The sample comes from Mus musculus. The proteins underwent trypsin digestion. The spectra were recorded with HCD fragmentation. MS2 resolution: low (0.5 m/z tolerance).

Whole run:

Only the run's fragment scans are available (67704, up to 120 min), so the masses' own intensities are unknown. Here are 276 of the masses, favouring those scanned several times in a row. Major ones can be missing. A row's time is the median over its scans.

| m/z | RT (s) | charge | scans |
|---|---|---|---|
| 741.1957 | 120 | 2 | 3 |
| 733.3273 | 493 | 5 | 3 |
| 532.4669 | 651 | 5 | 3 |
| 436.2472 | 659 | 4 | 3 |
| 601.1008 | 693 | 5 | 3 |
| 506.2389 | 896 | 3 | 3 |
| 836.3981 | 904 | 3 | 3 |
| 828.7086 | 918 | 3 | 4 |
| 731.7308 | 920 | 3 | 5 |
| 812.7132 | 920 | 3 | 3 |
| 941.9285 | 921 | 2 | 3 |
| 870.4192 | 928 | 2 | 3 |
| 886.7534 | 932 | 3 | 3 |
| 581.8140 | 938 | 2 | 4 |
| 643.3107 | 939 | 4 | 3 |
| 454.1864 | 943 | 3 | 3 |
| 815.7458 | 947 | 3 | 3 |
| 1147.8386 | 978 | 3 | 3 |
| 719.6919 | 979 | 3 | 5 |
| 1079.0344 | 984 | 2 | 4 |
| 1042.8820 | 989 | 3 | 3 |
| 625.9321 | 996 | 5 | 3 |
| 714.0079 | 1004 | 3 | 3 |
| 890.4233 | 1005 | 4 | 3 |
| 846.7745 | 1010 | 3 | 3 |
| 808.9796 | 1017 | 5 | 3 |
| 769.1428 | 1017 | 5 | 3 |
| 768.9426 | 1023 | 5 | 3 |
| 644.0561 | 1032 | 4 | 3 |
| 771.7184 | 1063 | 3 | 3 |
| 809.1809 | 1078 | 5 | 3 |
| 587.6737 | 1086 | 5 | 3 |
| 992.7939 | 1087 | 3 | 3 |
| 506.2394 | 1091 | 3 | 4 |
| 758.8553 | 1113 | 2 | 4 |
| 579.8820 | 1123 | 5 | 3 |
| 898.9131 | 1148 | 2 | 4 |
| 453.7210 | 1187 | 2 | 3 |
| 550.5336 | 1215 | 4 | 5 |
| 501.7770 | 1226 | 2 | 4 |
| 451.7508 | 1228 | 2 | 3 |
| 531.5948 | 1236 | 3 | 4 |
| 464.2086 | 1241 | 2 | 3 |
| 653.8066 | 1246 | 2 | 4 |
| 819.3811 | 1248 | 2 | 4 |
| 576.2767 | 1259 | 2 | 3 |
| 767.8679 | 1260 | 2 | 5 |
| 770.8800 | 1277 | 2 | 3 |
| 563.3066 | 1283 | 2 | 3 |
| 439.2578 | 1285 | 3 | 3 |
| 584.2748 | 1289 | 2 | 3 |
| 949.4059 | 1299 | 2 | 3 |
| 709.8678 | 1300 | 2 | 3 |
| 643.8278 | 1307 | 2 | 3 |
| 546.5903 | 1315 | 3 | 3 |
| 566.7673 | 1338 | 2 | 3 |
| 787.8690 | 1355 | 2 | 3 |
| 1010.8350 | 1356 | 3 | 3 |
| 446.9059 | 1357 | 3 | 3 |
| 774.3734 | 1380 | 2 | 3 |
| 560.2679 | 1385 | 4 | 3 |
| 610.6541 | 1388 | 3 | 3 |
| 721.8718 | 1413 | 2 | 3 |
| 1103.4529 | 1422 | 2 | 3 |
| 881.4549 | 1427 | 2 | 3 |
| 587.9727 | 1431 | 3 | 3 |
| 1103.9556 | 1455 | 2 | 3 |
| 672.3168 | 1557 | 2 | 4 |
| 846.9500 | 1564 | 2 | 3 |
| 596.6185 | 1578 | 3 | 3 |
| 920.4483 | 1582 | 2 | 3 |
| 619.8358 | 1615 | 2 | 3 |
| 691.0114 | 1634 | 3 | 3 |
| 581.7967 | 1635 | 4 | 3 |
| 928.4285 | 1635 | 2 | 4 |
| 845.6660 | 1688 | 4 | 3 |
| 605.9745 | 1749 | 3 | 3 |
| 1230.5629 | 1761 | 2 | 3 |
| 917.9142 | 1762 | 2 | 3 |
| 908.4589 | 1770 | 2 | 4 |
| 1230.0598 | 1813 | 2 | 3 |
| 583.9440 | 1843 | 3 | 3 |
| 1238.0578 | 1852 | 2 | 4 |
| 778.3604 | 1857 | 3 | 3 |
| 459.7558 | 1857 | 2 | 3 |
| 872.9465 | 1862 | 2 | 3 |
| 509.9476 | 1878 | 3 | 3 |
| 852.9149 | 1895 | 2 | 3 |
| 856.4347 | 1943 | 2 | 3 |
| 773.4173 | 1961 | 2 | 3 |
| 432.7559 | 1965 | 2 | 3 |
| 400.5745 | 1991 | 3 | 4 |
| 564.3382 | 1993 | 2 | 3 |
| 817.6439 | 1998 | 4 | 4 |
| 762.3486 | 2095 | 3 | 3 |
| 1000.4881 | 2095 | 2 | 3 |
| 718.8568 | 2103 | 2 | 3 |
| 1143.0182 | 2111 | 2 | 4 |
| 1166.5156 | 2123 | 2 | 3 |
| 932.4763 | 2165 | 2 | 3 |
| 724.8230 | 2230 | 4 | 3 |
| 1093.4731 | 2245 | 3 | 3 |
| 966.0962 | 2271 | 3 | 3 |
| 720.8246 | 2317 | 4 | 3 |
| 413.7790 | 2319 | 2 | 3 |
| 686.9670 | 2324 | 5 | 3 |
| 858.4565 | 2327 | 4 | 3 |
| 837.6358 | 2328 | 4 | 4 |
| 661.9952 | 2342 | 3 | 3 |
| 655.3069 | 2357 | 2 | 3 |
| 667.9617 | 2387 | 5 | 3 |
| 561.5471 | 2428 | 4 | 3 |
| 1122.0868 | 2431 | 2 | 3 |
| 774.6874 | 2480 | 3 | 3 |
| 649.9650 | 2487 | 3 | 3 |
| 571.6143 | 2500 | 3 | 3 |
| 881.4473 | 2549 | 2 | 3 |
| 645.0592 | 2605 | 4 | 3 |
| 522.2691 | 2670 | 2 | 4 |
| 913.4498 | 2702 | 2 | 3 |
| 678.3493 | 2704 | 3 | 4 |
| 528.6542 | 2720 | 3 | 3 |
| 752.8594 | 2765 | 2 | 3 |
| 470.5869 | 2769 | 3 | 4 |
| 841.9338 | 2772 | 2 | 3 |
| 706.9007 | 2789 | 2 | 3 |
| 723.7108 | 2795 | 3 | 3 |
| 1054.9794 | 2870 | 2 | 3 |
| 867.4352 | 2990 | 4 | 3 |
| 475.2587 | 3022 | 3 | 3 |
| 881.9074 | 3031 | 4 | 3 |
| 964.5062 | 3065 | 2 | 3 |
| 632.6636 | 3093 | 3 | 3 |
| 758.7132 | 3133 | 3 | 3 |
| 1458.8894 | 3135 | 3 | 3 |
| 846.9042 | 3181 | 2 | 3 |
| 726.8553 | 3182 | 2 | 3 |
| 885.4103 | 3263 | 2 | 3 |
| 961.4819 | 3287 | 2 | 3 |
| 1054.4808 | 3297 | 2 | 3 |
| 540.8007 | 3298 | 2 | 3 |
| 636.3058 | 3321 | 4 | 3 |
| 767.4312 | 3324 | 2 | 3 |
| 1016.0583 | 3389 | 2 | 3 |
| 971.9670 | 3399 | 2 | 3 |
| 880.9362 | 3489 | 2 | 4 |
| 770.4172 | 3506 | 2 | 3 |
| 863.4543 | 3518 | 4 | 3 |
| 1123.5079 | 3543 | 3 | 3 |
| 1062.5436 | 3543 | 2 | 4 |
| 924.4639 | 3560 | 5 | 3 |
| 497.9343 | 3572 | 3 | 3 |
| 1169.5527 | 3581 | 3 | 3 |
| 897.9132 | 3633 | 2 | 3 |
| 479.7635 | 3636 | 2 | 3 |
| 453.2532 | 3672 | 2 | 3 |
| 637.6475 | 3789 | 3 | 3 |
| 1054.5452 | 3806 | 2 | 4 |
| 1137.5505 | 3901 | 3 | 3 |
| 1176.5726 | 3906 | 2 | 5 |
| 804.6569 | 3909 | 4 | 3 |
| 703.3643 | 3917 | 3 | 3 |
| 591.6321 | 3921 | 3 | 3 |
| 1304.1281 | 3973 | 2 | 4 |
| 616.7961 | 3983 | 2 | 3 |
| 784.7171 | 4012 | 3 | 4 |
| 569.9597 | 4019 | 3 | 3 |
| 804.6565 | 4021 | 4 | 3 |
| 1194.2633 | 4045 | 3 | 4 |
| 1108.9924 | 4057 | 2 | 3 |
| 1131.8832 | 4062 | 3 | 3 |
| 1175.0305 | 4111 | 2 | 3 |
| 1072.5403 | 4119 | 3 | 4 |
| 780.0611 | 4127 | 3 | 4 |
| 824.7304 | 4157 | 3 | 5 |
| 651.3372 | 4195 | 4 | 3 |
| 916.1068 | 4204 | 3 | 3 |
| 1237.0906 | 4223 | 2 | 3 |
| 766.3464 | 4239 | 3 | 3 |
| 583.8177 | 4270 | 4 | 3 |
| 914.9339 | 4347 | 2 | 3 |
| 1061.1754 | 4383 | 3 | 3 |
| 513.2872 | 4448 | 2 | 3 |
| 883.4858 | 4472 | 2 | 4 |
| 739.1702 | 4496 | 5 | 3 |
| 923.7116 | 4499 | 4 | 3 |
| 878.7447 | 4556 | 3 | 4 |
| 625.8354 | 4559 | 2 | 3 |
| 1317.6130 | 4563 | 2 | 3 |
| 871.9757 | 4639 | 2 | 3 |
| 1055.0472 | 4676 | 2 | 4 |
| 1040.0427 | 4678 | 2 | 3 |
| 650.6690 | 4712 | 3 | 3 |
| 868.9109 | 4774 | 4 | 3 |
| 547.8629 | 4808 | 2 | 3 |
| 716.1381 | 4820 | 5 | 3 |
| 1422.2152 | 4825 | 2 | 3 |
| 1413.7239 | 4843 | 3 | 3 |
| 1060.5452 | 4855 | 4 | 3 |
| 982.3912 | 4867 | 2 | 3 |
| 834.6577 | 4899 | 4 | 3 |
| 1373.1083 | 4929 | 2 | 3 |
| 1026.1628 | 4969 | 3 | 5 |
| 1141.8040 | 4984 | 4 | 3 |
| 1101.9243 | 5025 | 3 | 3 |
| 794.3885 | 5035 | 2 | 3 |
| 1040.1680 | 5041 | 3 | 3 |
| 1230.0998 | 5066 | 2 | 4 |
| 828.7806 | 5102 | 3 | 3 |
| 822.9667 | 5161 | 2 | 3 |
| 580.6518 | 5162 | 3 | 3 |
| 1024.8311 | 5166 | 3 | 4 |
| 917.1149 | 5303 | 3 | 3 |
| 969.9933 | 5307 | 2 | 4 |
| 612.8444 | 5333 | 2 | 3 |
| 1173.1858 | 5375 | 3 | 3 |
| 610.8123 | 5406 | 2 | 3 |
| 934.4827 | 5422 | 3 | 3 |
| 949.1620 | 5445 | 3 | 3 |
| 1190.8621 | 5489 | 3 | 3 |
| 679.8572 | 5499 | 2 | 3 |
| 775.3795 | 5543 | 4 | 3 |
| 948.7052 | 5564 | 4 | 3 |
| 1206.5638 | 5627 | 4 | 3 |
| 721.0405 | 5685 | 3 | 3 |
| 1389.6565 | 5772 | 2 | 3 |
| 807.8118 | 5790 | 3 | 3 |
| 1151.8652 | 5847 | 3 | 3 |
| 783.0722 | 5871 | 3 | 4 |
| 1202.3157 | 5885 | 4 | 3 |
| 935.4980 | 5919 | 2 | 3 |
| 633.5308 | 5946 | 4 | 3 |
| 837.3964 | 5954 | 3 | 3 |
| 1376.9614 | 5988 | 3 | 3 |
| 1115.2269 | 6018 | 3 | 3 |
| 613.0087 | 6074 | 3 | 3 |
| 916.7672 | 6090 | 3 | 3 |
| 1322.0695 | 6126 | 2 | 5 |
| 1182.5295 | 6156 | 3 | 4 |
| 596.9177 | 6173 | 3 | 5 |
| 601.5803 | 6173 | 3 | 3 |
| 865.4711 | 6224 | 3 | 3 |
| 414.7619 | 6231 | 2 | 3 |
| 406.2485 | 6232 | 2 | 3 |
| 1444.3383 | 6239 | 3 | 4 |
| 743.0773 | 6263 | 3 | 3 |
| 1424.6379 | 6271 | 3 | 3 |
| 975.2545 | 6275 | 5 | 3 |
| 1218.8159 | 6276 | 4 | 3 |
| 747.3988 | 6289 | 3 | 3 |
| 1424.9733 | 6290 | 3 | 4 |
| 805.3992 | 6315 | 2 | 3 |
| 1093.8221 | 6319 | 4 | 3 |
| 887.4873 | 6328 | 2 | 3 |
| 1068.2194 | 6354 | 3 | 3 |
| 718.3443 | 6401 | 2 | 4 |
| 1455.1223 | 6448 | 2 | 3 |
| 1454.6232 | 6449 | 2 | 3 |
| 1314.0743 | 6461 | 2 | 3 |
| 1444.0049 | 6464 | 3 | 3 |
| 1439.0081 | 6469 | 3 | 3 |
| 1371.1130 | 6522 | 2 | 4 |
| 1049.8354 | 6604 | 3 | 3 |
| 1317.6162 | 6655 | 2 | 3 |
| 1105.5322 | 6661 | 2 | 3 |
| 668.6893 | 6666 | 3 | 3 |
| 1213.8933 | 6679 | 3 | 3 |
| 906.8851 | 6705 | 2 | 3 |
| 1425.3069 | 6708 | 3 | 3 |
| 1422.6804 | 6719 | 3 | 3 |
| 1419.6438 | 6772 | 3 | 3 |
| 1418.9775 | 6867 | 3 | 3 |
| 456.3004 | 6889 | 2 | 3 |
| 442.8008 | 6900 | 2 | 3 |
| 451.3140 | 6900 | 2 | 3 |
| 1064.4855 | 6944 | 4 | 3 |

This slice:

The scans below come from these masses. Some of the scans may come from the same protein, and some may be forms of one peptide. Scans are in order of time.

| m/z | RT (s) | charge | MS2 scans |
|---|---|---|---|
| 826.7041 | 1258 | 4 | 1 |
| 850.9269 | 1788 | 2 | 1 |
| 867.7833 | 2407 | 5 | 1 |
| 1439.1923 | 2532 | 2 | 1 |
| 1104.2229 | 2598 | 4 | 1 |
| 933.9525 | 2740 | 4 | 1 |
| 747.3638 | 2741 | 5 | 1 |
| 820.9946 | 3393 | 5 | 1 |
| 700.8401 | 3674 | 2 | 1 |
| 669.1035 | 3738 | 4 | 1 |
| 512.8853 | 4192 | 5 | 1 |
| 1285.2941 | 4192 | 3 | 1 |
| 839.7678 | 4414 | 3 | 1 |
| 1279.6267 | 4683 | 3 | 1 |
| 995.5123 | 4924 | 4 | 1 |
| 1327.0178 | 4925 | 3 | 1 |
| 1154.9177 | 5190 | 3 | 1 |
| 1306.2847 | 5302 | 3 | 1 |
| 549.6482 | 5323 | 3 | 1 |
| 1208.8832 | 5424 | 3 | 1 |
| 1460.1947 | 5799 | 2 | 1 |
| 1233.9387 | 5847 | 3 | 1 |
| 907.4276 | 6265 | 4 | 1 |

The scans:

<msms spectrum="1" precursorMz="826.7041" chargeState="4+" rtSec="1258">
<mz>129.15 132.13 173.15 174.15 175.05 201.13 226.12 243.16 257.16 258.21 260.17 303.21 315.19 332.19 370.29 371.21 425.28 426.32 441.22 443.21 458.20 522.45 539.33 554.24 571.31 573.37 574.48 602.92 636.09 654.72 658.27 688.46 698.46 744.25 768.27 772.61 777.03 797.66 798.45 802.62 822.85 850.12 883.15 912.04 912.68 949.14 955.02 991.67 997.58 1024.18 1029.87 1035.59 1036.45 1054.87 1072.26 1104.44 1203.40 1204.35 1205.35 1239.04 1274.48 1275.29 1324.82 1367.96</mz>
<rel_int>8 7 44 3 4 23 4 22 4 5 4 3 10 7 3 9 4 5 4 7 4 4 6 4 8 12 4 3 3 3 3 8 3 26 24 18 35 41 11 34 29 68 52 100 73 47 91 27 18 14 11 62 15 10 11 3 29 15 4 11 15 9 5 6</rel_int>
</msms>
Assignments: a2 173.15, y1 175.05, b2 201.13, b3 315.19, b4-H2O 425.28, b4-NH3 426.32, b4 443.21, y9²⁺ 522.45, b5-NH3 554.24, b5 571.31, y5 573.37, y5+i 574.48, b6 658.27, y6 688.46, y14²⁺ 797.66, y21³⁺ 802.62, y23³⁺ 850.12, y24³⁺ 883.15, y25³⁺ 912.04, y26³⁺ 955.02, y27³⁺ 997.58, y28³⁺ 1035.59, y18²⁺ 1054.87, y19²⁺ 1104.44, y21²⁺ 1203.40, y22²⁺ 1239.04, y23²⁺ 1274.48, b13 1324.82
Candidate peptides:
1. TVNQQSVAAPTVKEEKPPEKVINKDVGIER	near certain

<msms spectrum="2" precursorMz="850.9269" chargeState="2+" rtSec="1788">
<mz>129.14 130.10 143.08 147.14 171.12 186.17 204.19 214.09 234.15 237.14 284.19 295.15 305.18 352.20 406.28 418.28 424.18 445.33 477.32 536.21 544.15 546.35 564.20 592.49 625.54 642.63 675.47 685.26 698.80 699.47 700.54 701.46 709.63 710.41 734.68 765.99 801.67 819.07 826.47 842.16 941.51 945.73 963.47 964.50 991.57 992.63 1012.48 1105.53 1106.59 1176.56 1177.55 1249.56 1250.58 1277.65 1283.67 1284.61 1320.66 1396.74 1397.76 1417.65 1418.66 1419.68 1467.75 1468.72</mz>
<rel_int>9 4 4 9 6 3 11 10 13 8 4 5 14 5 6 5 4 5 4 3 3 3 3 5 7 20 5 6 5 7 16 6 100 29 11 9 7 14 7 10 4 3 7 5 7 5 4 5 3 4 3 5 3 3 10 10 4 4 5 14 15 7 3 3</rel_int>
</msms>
Assignments: y1-H2O 129.14, a2 143.08, y1 147.14, b2 171.12, y2-H2O 186.17, y2 204.19, b3 284.19, y3 305.18, y4 406.28, y5 477.32, y10²⁺ 546.35, b7-H2O 592.49, y12²⁺ 625.54, y14-H2O²⁺ 700.54, y14²⁺ 709.63, y15²⁺ 765.99, y8 826.47, prec-H2O²⁺ 842.16, y9 963.47, y9+i 964.50, y12 1249.56, y12+i 1250.58, b13-H2O 1277.65, y13 1320.66, b14 1396.74, y14 1417.65, y14+i 1418.66
Candidate peptides:
1. GLIPAGTQHSMMATTGK	near certain

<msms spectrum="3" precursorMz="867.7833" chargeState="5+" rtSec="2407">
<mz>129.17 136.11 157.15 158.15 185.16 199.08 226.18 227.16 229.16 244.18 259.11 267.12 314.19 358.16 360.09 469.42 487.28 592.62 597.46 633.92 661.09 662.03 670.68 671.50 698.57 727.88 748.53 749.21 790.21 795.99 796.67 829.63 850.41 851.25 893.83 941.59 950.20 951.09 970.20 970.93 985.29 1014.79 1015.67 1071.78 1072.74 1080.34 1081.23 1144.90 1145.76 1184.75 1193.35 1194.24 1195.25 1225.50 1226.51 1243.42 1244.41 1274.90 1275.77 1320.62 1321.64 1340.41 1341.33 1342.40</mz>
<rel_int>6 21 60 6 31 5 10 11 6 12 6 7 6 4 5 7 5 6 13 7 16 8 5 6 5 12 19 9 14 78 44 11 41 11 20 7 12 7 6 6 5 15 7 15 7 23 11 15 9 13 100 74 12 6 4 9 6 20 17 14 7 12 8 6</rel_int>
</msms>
Assignments: y1-H2O 129.17, immonium Y 136.11, a2 157.15, b2 185.16, y2-H2O 226.18, y2-NH3 227.16, y2 244.18, b3 314.19, y4 469.42, y5 597.46, y14²⁺ 829.63, y21³⁺ 850.41, b15²⁺ or y15²⁺ 893.83, y8 941.59, y18-H2O²⁺ 1071.78, y19²⁺ or b19-H2O²⁺ 1144.90, y10 1184.75, y20²⁺ 1193.35, b21²⁺ or y21²⁺ 1274.90
Candidate peptides:
1. ALEETEEDHEEDPMMYPEMELESEKEN[+0.9840]KEQSQPKPK	likely
2. ALEETEEDHEEDPMMYPEMELESEKENKEQ[+0.9840]SQPKPK	long shot
These differ only in where the modification sits.

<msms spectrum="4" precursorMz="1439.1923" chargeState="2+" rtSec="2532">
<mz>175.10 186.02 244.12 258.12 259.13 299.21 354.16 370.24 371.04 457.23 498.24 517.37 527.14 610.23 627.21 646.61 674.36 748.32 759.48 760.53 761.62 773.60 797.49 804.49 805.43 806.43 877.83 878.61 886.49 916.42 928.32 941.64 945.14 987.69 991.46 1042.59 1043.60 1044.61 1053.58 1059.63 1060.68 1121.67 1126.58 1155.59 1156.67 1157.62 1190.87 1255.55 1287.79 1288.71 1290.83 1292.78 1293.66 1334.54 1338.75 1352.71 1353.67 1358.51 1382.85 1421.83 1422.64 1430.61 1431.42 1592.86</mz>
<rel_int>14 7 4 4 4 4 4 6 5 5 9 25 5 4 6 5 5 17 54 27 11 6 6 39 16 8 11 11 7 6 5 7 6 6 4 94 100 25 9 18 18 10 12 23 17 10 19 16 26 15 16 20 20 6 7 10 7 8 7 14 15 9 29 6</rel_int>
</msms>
Assignments: y1 175.10, b2 186.02, b3 299.21, b4 370.24, b5 498.24, y4 517.37, b6-NH3 610.23, b6 627.21, y6 759.48, y6+i 760.53, y16²⁺ 916.42, y9 1042.59, y10 1155.59, y10+i 1156.67, y20²⁺ 1190.87, y11 1292.78, y11+i 1293.66, y12 1421.83, y12+i 1422.64
Candidate peptides:
1. ANIAQEQQYGSHEEHLPADLETLQR	near certain

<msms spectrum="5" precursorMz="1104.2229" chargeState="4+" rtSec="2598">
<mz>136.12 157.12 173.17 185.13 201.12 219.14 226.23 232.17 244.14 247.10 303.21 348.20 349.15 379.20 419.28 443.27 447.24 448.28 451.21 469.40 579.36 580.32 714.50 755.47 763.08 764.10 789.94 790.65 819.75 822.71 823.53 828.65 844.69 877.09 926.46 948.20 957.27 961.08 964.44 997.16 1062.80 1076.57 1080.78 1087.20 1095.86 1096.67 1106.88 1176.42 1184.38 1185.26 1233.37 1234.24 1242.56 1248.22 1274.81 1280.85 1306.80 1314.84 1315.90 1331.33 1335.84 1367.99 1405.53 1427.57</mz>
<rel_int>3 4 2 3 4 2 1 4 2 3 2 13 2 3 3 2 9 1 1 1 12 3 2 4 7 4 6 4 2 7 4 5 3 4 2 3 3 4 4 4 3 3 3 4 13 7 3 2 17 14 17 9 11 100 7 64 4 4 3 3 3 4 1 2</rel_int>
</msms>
Assignments: immonium Y 136.12, a2 157.12, b2 185.13, y2 244.14, b4 443.27, y4 469.40, y5-H2O 579.36, y19²⁺ or y20-H3PO4²⁺ 1184.38, y20²⁺ 1233.37, y30³⁺ 1248.22, y21²⁺ 1314.84, y22-H3PO4²⁺ 1331.33, b12 1427.57
Candidate peptides:
1. ALEETEEDHEEDPMMYPEMELESEKENKEQS[+79.9663]QPKPK	toss-up
2. ALEETEEDHEEDPMMYPEMELES[+79.9663]EKENKEQSQPKPK	long shot
These differ only in where the modification sits.

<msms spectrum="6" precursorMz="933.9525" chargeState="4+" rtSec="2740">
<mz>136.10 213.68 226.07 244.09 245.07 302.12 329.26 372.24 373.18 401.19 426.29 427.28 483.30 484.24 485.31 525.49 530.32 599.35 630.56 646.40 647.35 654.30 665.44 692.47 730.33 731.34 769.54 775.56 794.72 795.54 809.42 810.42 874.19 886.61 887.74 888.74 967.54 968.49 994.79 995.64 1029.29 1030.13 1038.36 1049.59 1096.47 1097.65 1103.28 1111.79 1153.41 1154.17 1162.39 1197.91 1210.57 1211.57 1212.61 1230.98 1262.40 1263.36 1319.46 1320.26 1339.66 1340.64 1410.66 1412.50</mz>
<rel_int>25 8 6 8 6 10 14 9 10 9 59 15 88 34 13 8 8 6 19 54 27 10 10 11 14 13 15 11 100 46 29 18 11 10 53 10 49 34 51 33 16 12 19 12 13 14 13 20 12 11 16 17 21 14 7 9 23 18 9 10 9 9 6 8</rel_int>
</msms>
Assignments: immonium Y 136.10, y4²⁺ 213.68, y3 329.26, y4 426.29, y4+i 427.28, y5 483.30, y5+i 484.24, b9²⁺ 525.49, b5 599.35, b11²⁺ or b17³⁺ 630.56, y6 646.40, y6+i 647.35, b19³⁺ 692.47, b13²⁺ 730.33, b14²⁺ 794.72, y7 809.42, y7+i 810.42, y9 967.54, y9+i 968.49, b18²⁺ 994.79, b19-H2O²⁺ 1029.29, b19²⁺ 1038.36, b9 1049.59, y10 1096.47, b20²⁺ 1111.79, b21²⁺ 1162.39, b22²⁺ 1197.91, y11 1210.57, y11+i 1211.57, b23²⁺ 1262.40, b24²⁺ 1319.46, y12 1339.66, y12+i 1340.64, y13 1410.66, b26²⁺ 1412.50
Candidate peptides:
1. VTFHNKGQHPLSIQPM[+15.9949]GVSFTAENEGTYYGPPGR	near certain

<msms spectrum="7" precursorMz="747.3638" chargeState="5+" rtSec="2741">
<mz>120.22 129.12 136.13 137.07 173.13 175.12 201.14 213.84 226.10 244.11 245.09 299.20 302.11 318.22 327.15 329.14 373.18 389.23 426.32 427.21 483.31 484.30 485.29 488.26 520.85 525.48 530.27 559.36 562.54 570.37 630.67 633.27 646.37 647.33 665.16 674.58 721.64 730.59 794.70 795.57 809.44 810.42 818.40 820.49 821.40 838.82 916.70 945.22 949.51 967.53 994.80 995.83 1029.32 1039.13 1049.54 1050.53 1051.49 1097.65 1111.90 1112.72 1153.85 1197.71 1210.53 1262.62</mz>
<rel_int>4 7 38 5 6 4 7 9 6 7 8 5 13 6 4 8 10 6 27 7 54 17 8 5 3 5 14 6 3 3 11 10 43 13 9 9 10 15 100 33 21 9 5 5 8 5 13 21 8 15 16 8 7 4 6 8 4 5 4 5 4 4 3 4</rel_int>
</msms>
Same neutral mass as scan 6, in a different charge state and at about the same time. Recurring here: scan 6's y3, y4, y4²⁺, y5, y6, y7, y9 and y11.
Assignments: immonium F 120.22, immonium Y 136.13, a2 173.13, y1 175.12, b2 201.14, y4²⁺ 213.84, y3 329.14, y4 426.32, y4+i 427.21, y5 483.31, y5+i 484.30, b9²⁺ 525.48, b11²⁺ or b17³⁺ 630.67, y6 646.37, y6+i 647.33, b13²⁺ 730.59, b14²⁺ 794.70, y7 809.44, y7+i 810.42, b16²⁺ 916.70, b17²⁺ 945.22, y9-H2O 949.51, y9 967.53, b18²⁺ 994.80, b9 1049.54, b20²⁺ 1111.90, b22²⁺ 1197.71, y11 1210.53
Candidate peptides:
1. VTFHNKGQHPLSIQPM[+15.9949]GVSFTAENEGTYYGPPGR	near certain

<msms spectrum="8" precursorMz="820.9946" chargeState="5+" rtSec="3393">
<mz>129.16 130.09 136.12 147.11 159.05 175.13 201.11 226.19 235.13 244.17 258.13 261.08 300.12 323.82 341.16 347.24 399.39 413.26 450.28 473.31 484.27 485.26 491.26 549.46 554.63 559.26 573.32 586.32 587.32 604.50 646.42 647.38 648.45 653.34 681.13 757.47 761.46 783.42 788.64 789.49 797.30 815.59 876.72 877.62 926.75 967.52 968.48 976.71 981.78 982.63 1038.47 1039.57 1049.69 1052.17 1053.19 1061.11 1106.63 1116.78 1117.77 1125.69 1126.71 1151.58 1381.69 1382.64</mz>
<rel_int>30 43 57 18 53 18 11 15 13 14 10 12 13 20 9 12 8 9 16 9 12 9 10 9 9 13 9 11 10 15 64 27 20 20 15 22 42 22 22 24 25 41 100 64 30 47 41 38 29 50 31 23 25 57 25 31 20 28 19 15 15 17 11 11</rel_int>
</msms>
Assignments: y1-H2O 129.16, y1-NH3 130.09, immonium Y 136.12, y1 147.11, immonium W 159.05, b2 175.13, y6²⁺ 323.82, y3 347.24, b8²⁺ 399.39, b4-H2O 413.26, y4 450.28, b5-H2O or b10²⁺ 484.27, y5 549.46, b6 573.32, y6 646.42, y6+i 647.38, y7 761.46, b8 797.30, y16²⁺ 876.72, b10 967.52, y18²⁺ 976.71, b20-H2O²⁺ 1116.78
Candidate peptides:
1. SSQQAASHVAPKETFTYEWTVPKEM[+15.9949]GPTYADPVCLSK selected as M+1	very likely

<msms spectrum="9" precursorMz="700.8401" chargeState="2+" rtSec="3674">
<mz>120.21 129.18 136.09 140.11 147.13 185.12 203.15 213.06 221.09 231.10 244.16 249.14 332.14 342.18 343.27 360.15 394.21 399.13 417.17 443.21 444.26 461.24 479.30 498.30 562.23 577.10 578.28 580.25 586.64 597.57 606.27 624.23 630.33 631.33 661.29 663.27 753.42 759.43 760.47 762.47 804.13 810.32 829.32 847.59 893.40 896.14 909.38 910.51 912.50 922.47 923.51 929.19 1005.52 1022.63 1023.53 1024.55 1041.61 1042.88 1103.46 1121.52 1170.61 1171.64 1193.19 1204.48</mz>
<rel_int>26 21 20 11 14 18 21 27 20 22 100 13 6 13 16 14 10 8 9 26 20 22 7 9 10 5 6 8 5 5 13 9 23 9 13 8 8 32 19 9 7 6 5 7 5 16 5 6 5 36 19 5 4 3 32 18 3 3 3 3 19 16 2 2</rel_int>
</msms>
Assignments: immonium F 120.21, y1-H2O 129.18, immonium Y 136.09, y1 147.13, a2 203.15, b2-H2O 213.06, b2 231.10, y2 244.16, y3 343.27, b3-H2O 360.15, y4 444.26, b4-H2O 461.24, b4 479.30, b5-H2O 624.23, y5 630.33, y5+i 631.33, b6-H2O 753.42, y6 759.43, y6+i 760.47, y7 922.47, y7+i 923.51, y8-H2O 1005.52, y8 1023.53, y8+i 1024.55, y9 1170.61, y9+i 1171.64
Candidate peptides:
1. ETFTYEWTVPK	near certain

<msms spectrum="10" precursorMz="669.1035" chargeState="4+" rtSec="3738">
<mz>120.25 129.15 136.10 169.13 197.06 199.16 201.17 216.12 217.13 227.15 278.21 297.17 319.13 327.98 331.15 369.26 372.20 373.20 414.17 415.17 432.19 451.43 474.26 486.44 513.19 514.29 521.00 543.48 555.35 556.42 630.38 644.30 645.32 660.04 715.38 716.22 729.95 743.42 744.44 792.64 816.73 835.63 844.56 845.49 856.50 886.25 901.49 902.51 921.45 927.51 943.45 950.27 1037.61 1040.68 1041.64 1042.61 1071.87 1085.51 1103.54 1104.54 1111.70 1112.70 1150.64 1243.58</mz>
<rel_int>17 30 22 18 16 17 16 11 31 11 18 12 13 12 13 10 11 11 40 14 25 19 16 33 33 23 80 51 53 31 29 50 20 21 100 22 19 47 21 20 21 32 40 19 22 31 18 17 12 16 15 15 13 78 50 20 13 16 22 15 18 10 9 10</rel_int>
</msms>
Assignments: immonium F 120.25, b2-H2O 199.16, b2 217.13, b3 331.15, b4-H2O 414.17, b4 432.19, b5-H2O 513.19, y9²⁺ 521.00, y5 630.38, y19³⁺ 715.38, y6 or y13²⁺ 743.42, y15²⁺ 835.63, y7 844.56, y7+i 845.49, y16²⁺ 886.25, y17²⁺ 950.27, y9 1040.68, y9+i 1041.64, y10 1111.70, y10+i 1112.70
Candidate peptides:
1. TDNTVPFKTPSNEMAPVTIDLVKR	near certain

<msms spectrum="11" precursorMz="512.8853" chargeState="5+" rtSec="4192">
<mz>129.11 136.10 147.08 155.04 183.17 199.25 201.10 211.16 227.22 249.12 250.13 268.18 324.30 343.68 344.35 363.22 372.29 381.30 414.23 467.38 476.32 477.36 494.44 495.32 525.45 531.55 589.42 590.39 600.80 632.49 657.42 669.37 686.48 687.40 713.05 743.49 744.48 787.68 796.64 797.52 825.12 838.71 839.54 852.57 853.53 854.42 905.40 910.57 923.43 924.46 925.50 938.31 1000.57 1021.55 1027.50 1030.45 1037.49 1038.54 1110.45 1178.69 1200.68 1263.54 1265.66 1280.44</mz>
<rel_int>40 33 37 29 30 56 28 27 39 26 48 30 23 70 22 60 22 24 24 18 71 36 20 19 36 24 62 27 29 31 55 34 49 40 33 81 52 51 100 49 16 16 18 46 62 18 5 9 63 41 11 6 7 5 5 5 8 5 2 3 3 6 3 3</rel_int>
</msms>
Assignments: y1-H2O 129.11, immonium Y 136.10, y1 147.08, a2 249.12, y2 250.13, y3 363.22, y7²⁺ 372.29, b3 414.23, y4 476.32, b15³⁺ 531.55, y5 589.42, y5+i 590.39, b11²⁺ 632.49, y6 686.48, y7 743.49, b15²⁺ 796.64, y8-NH3 839.54, b7 852.57, b8-H2O 905.40, b8 923.43, b8+i 924.46, b18²⁺ 938.31, y20-H2O²⁺ 1021.55, y20²⁺ 1030.45, b11 1263.54
Candidate peptides:
1. IYHSHVDAPKDIASGLIGPLILCK	near certain

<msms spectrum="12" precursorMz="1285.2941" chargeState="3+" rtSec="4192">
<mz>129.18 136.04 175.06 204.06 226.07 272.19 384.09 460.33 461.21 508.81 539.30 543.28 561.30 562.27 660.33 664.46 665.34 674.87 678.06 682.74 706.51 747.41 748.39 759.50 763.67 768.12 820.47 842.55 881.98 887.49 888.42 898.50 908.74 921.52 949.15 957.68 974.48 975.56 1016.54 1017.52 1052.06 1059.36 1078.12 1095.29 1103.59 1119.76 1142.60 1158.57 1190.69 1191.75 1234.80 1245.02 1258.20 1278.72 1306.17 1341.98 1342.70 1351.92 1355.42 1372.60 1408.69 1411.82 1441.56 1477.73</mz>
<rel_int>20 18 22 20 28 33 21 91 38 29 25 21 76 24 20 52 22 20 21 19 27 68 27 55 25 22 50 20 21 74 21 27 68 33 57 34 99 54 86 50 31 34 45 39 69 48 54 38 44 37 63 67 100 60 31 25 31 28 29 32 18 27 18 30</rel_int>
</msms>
Assignments: a1 129.18, y1 175.06, b2 272.19, y4 460.33, y4+i 461.21, y10²⁺ 508.81, b5 or y5-H2O 543.28, y5 561.30, y5+i 562.27, y6 660.33, y7 747.41, y7+i 748.39, b7 759.50, b9 887.49, b9+i 888.42, y18²⁺ 908.74, b10 974.48, b10+i 975.56, y10 1016.54, y10+i 1017.52, y11 1103.59, b12 1142.60, y12 1190.69, y12+i 1191.75, b14 1342.70, y15 1477.73
Candidate peptides:
1. RDISASEGASPASLM[+15.9949]AMGTTSPQLSLSSSPTASVTPSTR selected as M+1	toss-up
2. RDISASEGASPASLMAM[+15.9949]GTTSPQLSLSSSPTASVTPSTR selected as M+1	toss-up
These differ only in where the modification sits.

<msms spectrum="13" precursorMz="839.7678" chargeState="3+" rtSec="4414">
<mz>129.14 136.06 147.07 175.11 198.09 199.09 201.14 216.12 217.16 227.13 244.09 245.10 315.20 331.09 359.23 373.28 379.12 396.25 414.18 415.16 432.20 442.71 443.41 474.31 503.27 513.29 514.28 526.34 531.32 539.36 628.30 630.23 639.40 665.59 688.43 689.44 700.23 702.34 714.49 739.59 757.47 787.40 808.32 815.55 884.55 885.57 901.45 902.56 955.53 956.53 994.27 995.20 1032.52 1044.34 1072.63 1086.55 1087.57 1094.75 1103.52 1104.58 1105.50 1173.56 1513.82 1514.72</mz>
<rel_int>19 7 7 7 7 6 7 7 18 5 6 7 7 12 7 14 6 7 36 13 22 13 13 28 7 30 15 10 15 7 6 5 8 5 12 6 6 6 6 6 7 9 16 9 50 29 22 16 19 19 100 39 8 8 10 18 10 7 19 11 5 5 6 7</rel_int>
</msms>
Compared with scan 10, the neutral mass is about 156.10 Da lighter. Shared peaks include that scan's b2, b3 and b4. Shifted by that mass, divided by the ion's charge: that scan's y5 to 474.31 (y4 here), y7 to 688.43 (y6 here), y9 to 884.55 (y8 here), y9²⁺ to 442.71 (y8²⁺ here), y10 to 955.53 (y9 here).
Assignments: y1-H2O 129.14, y1 147.07, b2 217.16, b3 331.09, y3 359.23, b4-H2O 414.18, b4 432.20, y8²⁺ 442.71, y4 474.31, b5-H2O 513.29, b5 531.32, b6 628.30, y12²⁺ 665.59, y6 688.43, y6+i 689.44, y7 787.40, y15²⁺ or b15-H2O²⁺ 808.32, y8 884.55, y8+i 885.57, y9 955.53, y18²⁺ 994.27, y10 1086.55, y10+i 1087.57, y14 1513.82, y14+i 1514.72
Candidate peptides:
1. TDNTVPFKTPSNEMAPVTIDLVK	near certain

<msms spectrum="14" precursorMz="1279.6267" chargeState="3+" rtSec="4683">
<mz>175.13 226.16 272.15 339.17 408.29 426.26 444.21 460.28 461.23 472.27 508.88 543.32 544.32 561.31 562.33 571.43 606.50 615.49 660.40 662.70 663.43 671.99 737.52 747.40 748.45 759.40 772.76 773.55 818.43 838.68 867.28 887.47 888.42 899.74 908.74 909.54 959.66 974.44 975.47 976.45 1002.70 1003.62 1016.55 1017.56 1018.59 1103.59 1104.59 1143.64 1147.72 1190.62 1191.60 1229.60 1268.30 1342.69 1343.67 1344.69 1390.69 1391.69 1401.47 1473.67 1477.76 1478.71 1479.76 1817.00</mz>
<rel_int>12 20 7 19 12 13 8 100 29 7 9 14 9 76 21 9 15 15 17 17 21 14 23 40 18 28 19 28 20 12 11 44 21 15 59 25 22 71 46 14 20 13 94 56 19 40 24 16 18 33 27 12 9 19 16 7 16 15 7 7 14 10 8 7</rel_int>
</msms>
Assignments: y1 175.13, b2 272.15, y4 460.28, y4+i 461.23, b4 472.27, y10²⁺ 508.88, b5 543.32, y5 561.31, y5+i 562.33, b13²⁺ 615.49, y6 660.40, b14²⁺ 671.99, b15²⁺ 737.52, y7 747.40, y7+i 748.45, b7 759.40, b16²⁺ 772.76, y8 818.43, b17²⁺ 838.68, b9 887.47, b9+i 888.42, y18²⁺ or b19-H2O²⁺ 908.74, b10 974.44, b10+i 975.47, y20²⁺ or b21-H2O²⁺ 1002.70, y10 1016.55, y10+i 1017.56, y11 1103.59, y11+i 1104.59, y12 1190.62, y12+i 1191.60, b13 1229.60, b14 1342.69, b14+i 1343.67, y14 1390.69, y14+i 1391.69, b15 1473.67, y15 1477.76, y15+i 1478.71
Candidate peptides:
1. RDISASEGASPASLMAMGTTSPQLSLSSSPTASVTPSTR	near certain

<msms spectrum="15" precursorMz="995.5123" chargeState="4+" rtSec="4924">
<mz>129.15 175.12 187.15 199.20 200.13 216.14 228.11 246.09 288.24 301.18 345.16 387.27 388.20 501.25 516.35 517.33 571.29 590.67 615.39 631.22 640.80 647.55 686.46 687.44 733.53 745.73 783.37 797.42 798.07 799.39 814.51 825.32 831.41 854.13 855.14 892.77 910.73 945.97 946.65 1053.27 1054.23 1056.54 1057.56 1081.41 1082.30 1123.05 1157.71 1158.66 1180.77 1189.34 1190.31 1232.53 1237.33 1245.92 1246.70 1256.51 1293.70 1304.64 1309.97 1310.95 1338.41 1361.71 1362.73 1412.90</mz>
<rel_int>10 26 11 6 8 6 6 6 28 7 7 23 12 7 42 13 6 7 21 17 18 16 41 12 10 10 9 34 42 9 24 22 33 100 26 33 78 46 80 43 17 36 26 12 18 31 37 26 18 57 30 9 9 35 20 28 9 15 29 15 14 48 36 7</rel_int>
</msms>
Assignments: y1 or b2 175.12, b3-H2O 228.11, b3 246.09, y2 288.24, b4 345.16, y3 387.27, y4 516.35, y4+i 517.33, b11²⁺ 590.67, y5 615.39, b18³⁺ 631.22, b12²⁺ 647.55, y6 686.46, y6+i 687.44, b14²⁺ 733.53, b8 783.37, b15²⁺ 797.42, y7 814.51, b16²⁺ 854.13, b26³⁺ 892.77, b17²⁺ 910.73, b18²⁺ 945.97, b20²⁺ 1053.27, y9 1056.54, y9+i 1057.56, b21²⁺ 1081.41, b22-H2O²⁺ 1123.05, y10 1157.71, y10+i 1158.66, b23²⁺ 1189.34, b24²⁺ 1245.92, b12 1293.70, y11 1304.64, b25²⁺ 1309.97, b26²⁺ 1338.41, y12 1361.71, y12+i 1362.73
Candidate peptides:
1. SSAVEHDGRIQIGDQIIAVDGTNLQGFTNQQAVEVLR	near certain

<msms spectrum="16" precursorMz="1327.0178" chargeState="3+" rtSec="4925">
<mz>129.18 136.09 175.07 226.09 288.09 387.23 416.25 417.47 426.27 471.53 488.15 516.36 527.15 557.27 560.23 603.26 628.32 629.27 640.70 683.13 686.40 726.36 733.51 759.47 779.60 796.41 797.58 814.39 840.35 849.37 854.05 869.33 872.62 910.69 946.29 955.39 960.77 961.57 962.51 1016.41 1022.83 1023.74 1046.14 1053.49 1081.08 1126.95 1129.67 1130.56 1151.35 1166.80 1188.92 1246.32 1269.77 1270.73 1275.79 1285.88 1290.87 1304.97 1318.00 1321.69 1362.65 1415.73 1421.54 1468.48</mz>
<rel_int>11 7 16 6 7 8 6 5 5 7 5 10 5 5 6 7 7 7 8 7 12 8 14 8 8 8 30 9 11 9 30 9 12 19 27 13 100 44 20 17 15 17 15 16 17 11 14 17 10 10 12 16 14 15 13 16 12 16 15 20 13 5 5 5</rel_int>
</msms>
Same neutral mass as scan 15, at another charge and at about the same time. Shared peaks include that scan's b18²⁺, b20²⁺, b23²⁺, y2, y3, y4, y6 and y7.
Assignments: y1 or b2 175.07, y2 288.09, y3 387.23, y4 516.36, y6 686.40, b7 726.36, b14²⁺ 733.51, y7-H2O 796.41, b15²⁺ or y7-NH3 797.58, y7 814.39, b16²⁺ 854.05, b17²⁺ 910.69, b18²⁺ 946.29, b20²⁺ 1053.49, b23²⁺ 1188.92, b12-H2O 1275.79
Candidate peptides:
1. SSAVEHDGRIQIGDQIIAVDGTNLQGFTNQQAVEVLR	near certain

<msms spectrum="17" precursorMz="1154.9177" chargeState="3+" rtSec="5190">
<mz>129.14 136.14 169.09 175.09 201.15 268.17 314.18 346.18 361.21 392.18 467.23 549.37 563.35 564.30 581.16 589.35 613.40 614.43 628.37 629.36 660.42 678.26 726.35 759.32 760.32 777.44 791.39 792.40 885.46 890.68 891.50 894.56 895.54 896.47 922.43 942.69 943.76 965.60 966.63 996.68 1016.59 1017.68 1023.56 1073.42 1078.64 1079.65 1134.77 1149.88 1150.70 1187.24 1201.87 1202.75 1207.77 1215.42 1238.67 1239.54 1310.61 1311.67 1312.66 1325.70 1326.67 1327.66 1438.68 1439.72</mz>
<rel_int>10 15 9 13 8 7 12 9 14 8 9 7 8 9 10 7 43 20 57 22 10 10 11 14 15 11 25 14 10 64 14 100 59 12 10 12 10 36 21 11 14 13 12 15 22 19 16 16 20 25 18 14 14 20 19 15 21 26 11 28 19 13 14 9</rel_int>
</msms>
Assignments: y1-H2O 129.14, immonium Y 136.14, y3 346.18, b4 467.23, b5 581.16, y6 613.40, y6+i 614.43, b6 678.26, y7 726.35, b7-H2O 759.32, b7-NH3 760.32, b7 777.44, y18²⁺ 885.46, b16²⁺ 890.68, y9 894.56, y9+i 895.54, y10 965.60, y10+i 966.63, y30³⁺ 1023.56, y11 1078.64, y11+i 1079.65, y12 1207.77, y24²⁺ 1215.42
Candidate peptides:
1. YECANPVAWPHSQLPSSLSTSELAPALPAVAQK	very likely

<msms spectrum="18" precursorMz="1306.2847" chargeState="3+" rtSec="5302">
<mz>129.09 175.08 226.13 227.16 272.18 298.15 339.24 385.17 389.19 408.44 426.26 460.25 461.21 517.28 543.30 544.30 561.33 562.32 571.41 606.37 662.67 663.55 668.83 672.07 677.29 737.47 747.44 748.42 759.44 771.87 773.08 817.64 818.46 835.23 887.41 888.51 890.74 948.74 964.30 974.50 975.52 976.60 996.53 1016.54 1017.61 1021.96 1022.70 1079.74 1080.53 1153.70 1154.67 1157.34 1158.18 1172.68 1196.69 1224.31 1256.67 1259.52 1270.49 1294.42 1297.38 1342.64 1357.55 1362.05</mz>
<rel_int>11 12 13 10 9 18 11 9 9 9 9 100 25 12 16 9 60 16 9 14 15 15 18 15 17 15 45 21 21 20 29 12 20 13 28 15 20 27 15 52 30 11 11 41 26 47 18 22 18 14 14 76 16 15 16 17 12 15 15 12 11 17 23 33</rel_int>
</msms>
Compared with scan 14, the neutral mass is about 79.97 Da heavier. Recurring here: scan 14's b15²⁺, b16²⁺, y1, y4, y5, y7, y8 and y10. Moved by the same mass: scan 14's y12 to 1270.49.
Assignments: a1 129.09, y1 175.08, b2 272.18, b3 385.17, y4 460.25, y4+i 461.21, b5 or y5-H2O 543.30, y5 561.33, y5+i 562.32, b14²⁺ 672.07, b15²⁺ 737.47, y7 747.44, y7+i 748.42, b7 759.44, b16²⁺ 773.08, y8 818.46, b9 887.41, b9+i 888.51, b10 974.50, b10+i 975.52, y10 1016.54, y10+i 1017.61, y12-H3PO4 1172.68, b25²⁺ 1224.31, y12 1270.49, b14 1342.64, y13 1357.55
Candidate peptides:
1. RDISASEGASPASLMAMGTTSPQLSLSSS[+79.9663]PTASVTPSTR	very likely
2. RDISASEGASPASLMAMGTTSPQLSLSS[+79.9663]SPTASVTPSTR	long shot
These differ only in where the modification sits.

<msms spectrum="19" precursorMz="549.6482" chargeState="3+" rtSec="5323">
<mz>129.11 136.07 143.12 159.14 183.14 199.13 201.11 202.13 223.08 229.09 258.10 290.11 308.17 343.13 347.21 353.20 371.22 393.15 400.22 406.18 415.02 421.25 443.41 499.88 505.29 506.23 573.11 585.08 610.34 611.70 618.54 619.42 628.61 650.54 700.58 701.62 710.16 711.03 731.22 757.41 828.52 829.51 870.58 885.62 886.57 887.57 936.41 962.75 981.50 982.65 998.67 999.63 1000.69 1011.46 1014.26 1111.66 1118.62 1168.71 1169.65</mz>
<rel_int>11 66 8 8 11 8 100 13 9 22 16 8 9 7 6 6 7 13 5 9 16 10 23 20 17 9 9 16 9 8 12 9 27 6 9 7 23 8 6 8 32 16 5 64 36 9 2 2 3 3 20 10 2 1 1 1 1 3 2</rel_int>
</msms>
Assignments: y1-H2O 129.11, immonium Y 136.07, a2 201.11, b2 229.09, y10³⁺ 371.22, y3 406.18, y7²⁺ 415.02, y8²⁺ 443.41, y9²⁺ 499.88, y4 505.29, y11²⁺ 585.08, y5 618.54, y12²⁺ 628.61, y13²⁺ 710.16, y14-H2O²⁺ 757.41, y7 828.52, y7+i 829.51, y8 885.62, y8+i 886.57, y9 998.67, y9+i 999.63, y10 1111.66, y11 1168.71, y11+i 1169.65
Candidate peptides:
1. DLYSGLIGPLIVCRK	near certain

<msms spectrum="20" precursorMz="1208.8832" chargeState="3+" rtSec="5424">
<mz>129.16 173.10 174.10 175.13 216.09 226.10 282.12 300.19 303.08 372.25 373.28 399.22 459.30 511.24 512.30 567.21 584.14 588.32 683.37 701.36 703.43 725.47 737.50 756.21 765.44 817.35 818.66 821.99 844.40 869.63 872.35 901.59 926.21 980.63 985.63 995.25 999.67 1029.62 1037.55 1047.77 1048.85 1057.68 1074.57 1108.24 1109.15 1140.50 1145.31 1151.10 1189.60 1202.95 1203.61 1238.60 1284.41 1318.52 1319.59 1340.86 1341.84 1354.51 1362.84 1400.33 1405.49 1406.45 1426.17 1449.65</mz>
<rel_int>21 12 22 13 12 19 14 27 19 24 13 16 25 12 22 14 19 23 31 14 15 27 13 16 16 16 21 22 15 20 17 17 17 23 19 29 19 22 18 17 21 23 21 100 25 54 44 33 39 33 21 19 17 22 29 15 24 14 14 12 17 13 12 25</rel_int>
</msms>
Assignments: y3 372.25, y4 459.30, y5 588.32, b12²⁺ 701.36, y6 703.43, y12²⁺ 725.47, y16²⁺ 926.21, y9 1074.57, y29³⁺ 1108.24, y30³⁺ 1151.10, y10 1189.60, prec-H2O³⁺ 1202.95, y11 1318.52, y12 1449.65
Candidate peptides:
1. [+43.0058]-MEPDSVIEDKTIELMNTSVMEDQNEDESPKK	long shot

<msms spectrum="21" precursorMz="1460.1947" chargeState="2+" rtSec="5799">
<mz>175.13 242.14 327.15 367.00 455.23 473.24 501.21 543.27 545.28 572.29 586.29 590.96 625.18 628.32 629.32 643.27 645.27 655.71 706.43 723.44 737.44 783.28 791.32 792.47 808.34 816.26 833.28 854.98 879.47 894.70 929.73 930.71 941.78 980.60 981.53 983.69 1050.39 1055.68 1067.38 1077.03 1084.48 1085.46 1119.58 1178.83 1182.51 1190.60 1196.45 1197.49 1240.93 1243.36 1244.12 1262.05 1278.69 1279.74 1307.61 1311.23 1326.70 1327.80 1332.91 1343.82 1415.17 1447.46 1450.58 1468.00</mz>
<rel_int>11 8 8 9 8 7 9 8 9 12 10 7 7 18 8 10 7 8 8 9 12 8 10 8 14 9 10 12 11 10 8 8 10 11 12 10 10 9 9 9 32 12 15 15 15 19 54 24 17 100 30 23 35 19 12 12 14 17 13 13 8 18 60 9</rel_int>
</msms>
Assignments: no assignments
Candidate peptides: unidentified

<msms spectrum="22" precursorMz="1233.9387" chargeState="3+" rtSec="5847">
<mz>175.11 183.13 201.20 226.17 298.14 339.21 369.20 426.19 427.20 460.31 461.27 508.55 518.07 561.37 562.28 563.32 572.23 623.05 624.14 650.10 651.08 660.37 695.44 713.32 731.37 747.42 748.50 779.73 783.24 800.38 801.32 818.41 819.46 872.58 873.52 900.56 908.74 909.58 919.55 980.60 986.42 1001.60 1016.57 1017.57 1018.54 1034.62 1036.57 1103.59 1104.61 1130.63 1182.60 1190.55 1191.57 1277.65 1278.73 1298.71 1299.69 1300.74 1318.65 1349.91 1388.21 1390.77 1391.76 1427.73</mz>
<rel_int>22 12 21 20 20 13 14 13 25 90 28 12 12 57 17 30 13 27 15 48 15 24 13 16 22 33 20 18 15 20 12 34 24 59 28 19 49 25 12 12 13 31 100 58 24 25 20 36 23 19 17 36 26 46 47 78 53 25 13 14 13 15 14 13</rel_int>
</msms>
Assignments: y1 175.11, a2 201.20, b3-H2O 298.14, b4-H2O 369.20, y4 460.31, y4+i 461.27, y5 561.37, y5+i 562.28, y6 660.37, b8-H2O 713.32, b8 731.37, y7 747.42, y7+i 748.50, b9-H2O or y8-H2O 800.38, b9 or y8 818.41, y18²⁺ 908.74, y9 919.55, b11 986.42, y10 1016.57, y10+i 1017.57, y11 1103.59, y11+i 1104.61, y24²⁺ 1182.60, y12 1190.55, y12+i 1191.57, y13 1277.65, y14 1390.77
Candidate peptides:
1. DISASEGASPASLM[+15.9949]AMGTTSPQLSLSSSPTASVTPSTR selected as M+3	likely
2. DISASEGASPASLMAM[+15.9949]GTTSPQLSLSSSPTASVTPSTR selected as M+3	long shot
These differ only in where the modification sits.

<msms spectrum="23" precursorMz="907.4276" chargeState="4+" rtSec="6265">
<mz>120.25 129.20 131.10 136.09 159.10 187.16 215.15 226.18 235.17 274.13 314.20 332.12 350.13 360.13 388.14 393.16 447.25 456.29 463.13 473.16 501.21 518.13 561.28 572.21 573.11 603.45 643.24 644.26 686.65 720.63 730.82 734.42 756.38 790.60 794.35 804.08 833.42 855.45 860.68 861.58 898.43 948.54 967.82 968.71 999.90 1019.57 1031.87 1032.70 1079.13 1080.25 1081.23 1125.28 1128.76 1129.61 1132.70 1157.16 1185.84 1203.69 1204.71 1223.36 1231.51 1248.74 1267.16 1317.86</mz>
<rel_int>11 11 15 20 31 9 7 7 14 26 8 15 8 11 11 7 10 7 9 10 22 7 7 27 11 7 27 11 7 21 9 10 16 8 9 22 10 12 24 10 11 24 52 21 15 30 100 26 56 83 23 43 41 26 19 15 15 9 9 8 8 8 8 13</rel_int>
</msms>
Assignments: immonium F 120.25, a2 131.10, immonium Y 136.09, b3 274.13, a4 393.16, b5-NH3 518.13, y5 603.45, y6 734.42, y7 833.42, y8 948.54, y9 1019.57, y27³⁺ 1031.87, y20²⁺ 1128.76, y10 1132.70, y30³⁺ 1157.16, y11 1203.69, y11+i 1204.71, y23²⁺ 1317.86
Candidate peptides:
1. SADFNPDFVFTEKEGMYDGSWALADVMSQLKK	very likely

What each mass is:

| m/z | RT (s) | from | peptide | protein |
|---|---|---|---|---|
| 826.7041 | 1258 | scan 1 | TVNQQSVAAPTVKEEKPPEKVINKDVGIER | Prrc2c |
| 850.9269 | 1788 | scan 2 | GLIPAGTQHSMMATTGK | Prrc2c |
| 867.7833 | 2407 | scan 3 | ALEETEEDHEEDPMMYPEMELESEKEN[+0.9840]KEQSQPKPK (site uncertain) | Gjc1 |
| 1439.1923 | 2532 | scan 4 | ANIAQEQQYGSHEEHLPADLETLQR | Gjc1 |
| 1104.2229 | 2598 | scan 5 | ALEETEEDHEEDPMMYPEMELESEKENKEQS[+79.9663]QPKPK (only a guess) | Gjc1, if the peptide is right |
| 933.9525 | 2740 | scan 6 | VTFHNKGQHPLSIQPM[+15.9949]GVSFTAENEGTYYGPPGR | Cp |
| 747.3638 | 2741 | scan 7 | VTFHNKGQHPLSIQPM[+15.9949]GVSFTAENEGTYYGPPGR | Cp |
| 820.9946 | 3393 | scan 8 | SSQQAASHVAPKETFTYEWTVPKEM[+15.9949]GPTYADPVCLSK selected as M+1 | Cp |
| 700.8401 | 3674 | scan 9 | ETFTYEWTVPK | Cp |
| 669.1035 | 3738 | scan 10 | TDNTVPFKTPSNEMAPVTIDLVKR | Paxbp1 |
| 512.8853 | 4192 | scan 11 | IYHSHVDAPKDIASGLIGPLILCK | Cp |
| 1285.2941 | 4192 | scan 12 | RDISASEGASPASLM[+15.9949]AMGTTSPQLSLSSSPTASVTPSTR selected as M+1 (site uncertain) | Specc1l |
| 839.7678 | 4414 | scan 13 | TDNTVPFKTPSNEMAPVTIDLVK | Paxbp1 |
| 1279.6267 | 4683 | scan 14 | RDISASEGASPASLMAMGTTSPQLSLSSSPTASVTPSTR | Specc1l |
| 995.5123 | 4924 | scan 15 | SSAVEHDGRIQIGDQIIAVDGTNLQGFTNQQAVEVLR | Mpdz |
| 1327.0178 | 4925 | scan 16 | SSAVEHDGRIQIGDQIIAVDGTNLQGFTNQQAVEVLR | Mpdz |
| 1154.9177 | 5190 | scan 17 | YECANPVAWPHSQLPSSLSTSELAPALPAVAQK | Mpdz |
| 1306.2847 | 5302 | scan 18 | RDISASEGASPASLMAMGTTSPQLSLSSS[+79.9663]PTASVTPSTR (site uncertain) | Specc1l |
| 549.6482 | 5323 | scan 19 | DLYSGLIGPLIVCRK | Cp |
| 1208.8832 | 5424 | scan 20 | [+43.0058]-MEPDSVIEDKTIELMNTSVMEDQNEDESPKK (only a guess) | Fbxw11, if the peptide is right |
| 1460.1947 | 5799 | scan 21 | unassigned | - |
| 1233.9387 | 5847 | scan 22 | DISASEGASPASLM[+15.9949]AMGTTSPQLSLSSSPTASVTPSTR selected as M+3 (site uncertain) | Specc1l |
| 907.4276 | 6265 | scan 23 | SADFNPDFVFTEKEGMYDGSWALADVMSQLKK | Ddx27 |

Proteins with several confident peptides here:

- Scans 1 and 2: 2 peptides of Protein PRRC2C (Prrc2c, Q3TLH4). These scans cover residues 1094-1123 and 2590-2606 of its 2846 residues.
- Scans 3 and 4: 2 peptides of Gap junction gamma-1 protein (Gjc1, P28229). These scans cover residues 126-161 and 316-340 of its 396 residues. Scan 5 may belong here too.
- Scans 6, 7, 8, 9, 11 and 19: 5 peptides of Ceruloplasmin (Cp, Q61147). These scans cover residues 177-200, 462-532 and 883-897 of its 1061 residues.
- Scans 10 and 13: 2 peptides of PAX3- and PAX7-binding protein 1 (Paxbp1, P58501). These scans cover residues 372-395 of its 919 residues.
- Scans 12, 14, 18 and 22: 2 peptides of Cytospin-A (Specc1l, Q2KN98). These scans cover residues 954-992 of its 1118 residues.
- Scans 15, 16 and 17: 2 peptides of Multiple PDZ domain protein (Mpdz, Q8VBX6). These scans cover residues 414-450 and 936-968 of its 2055 residues.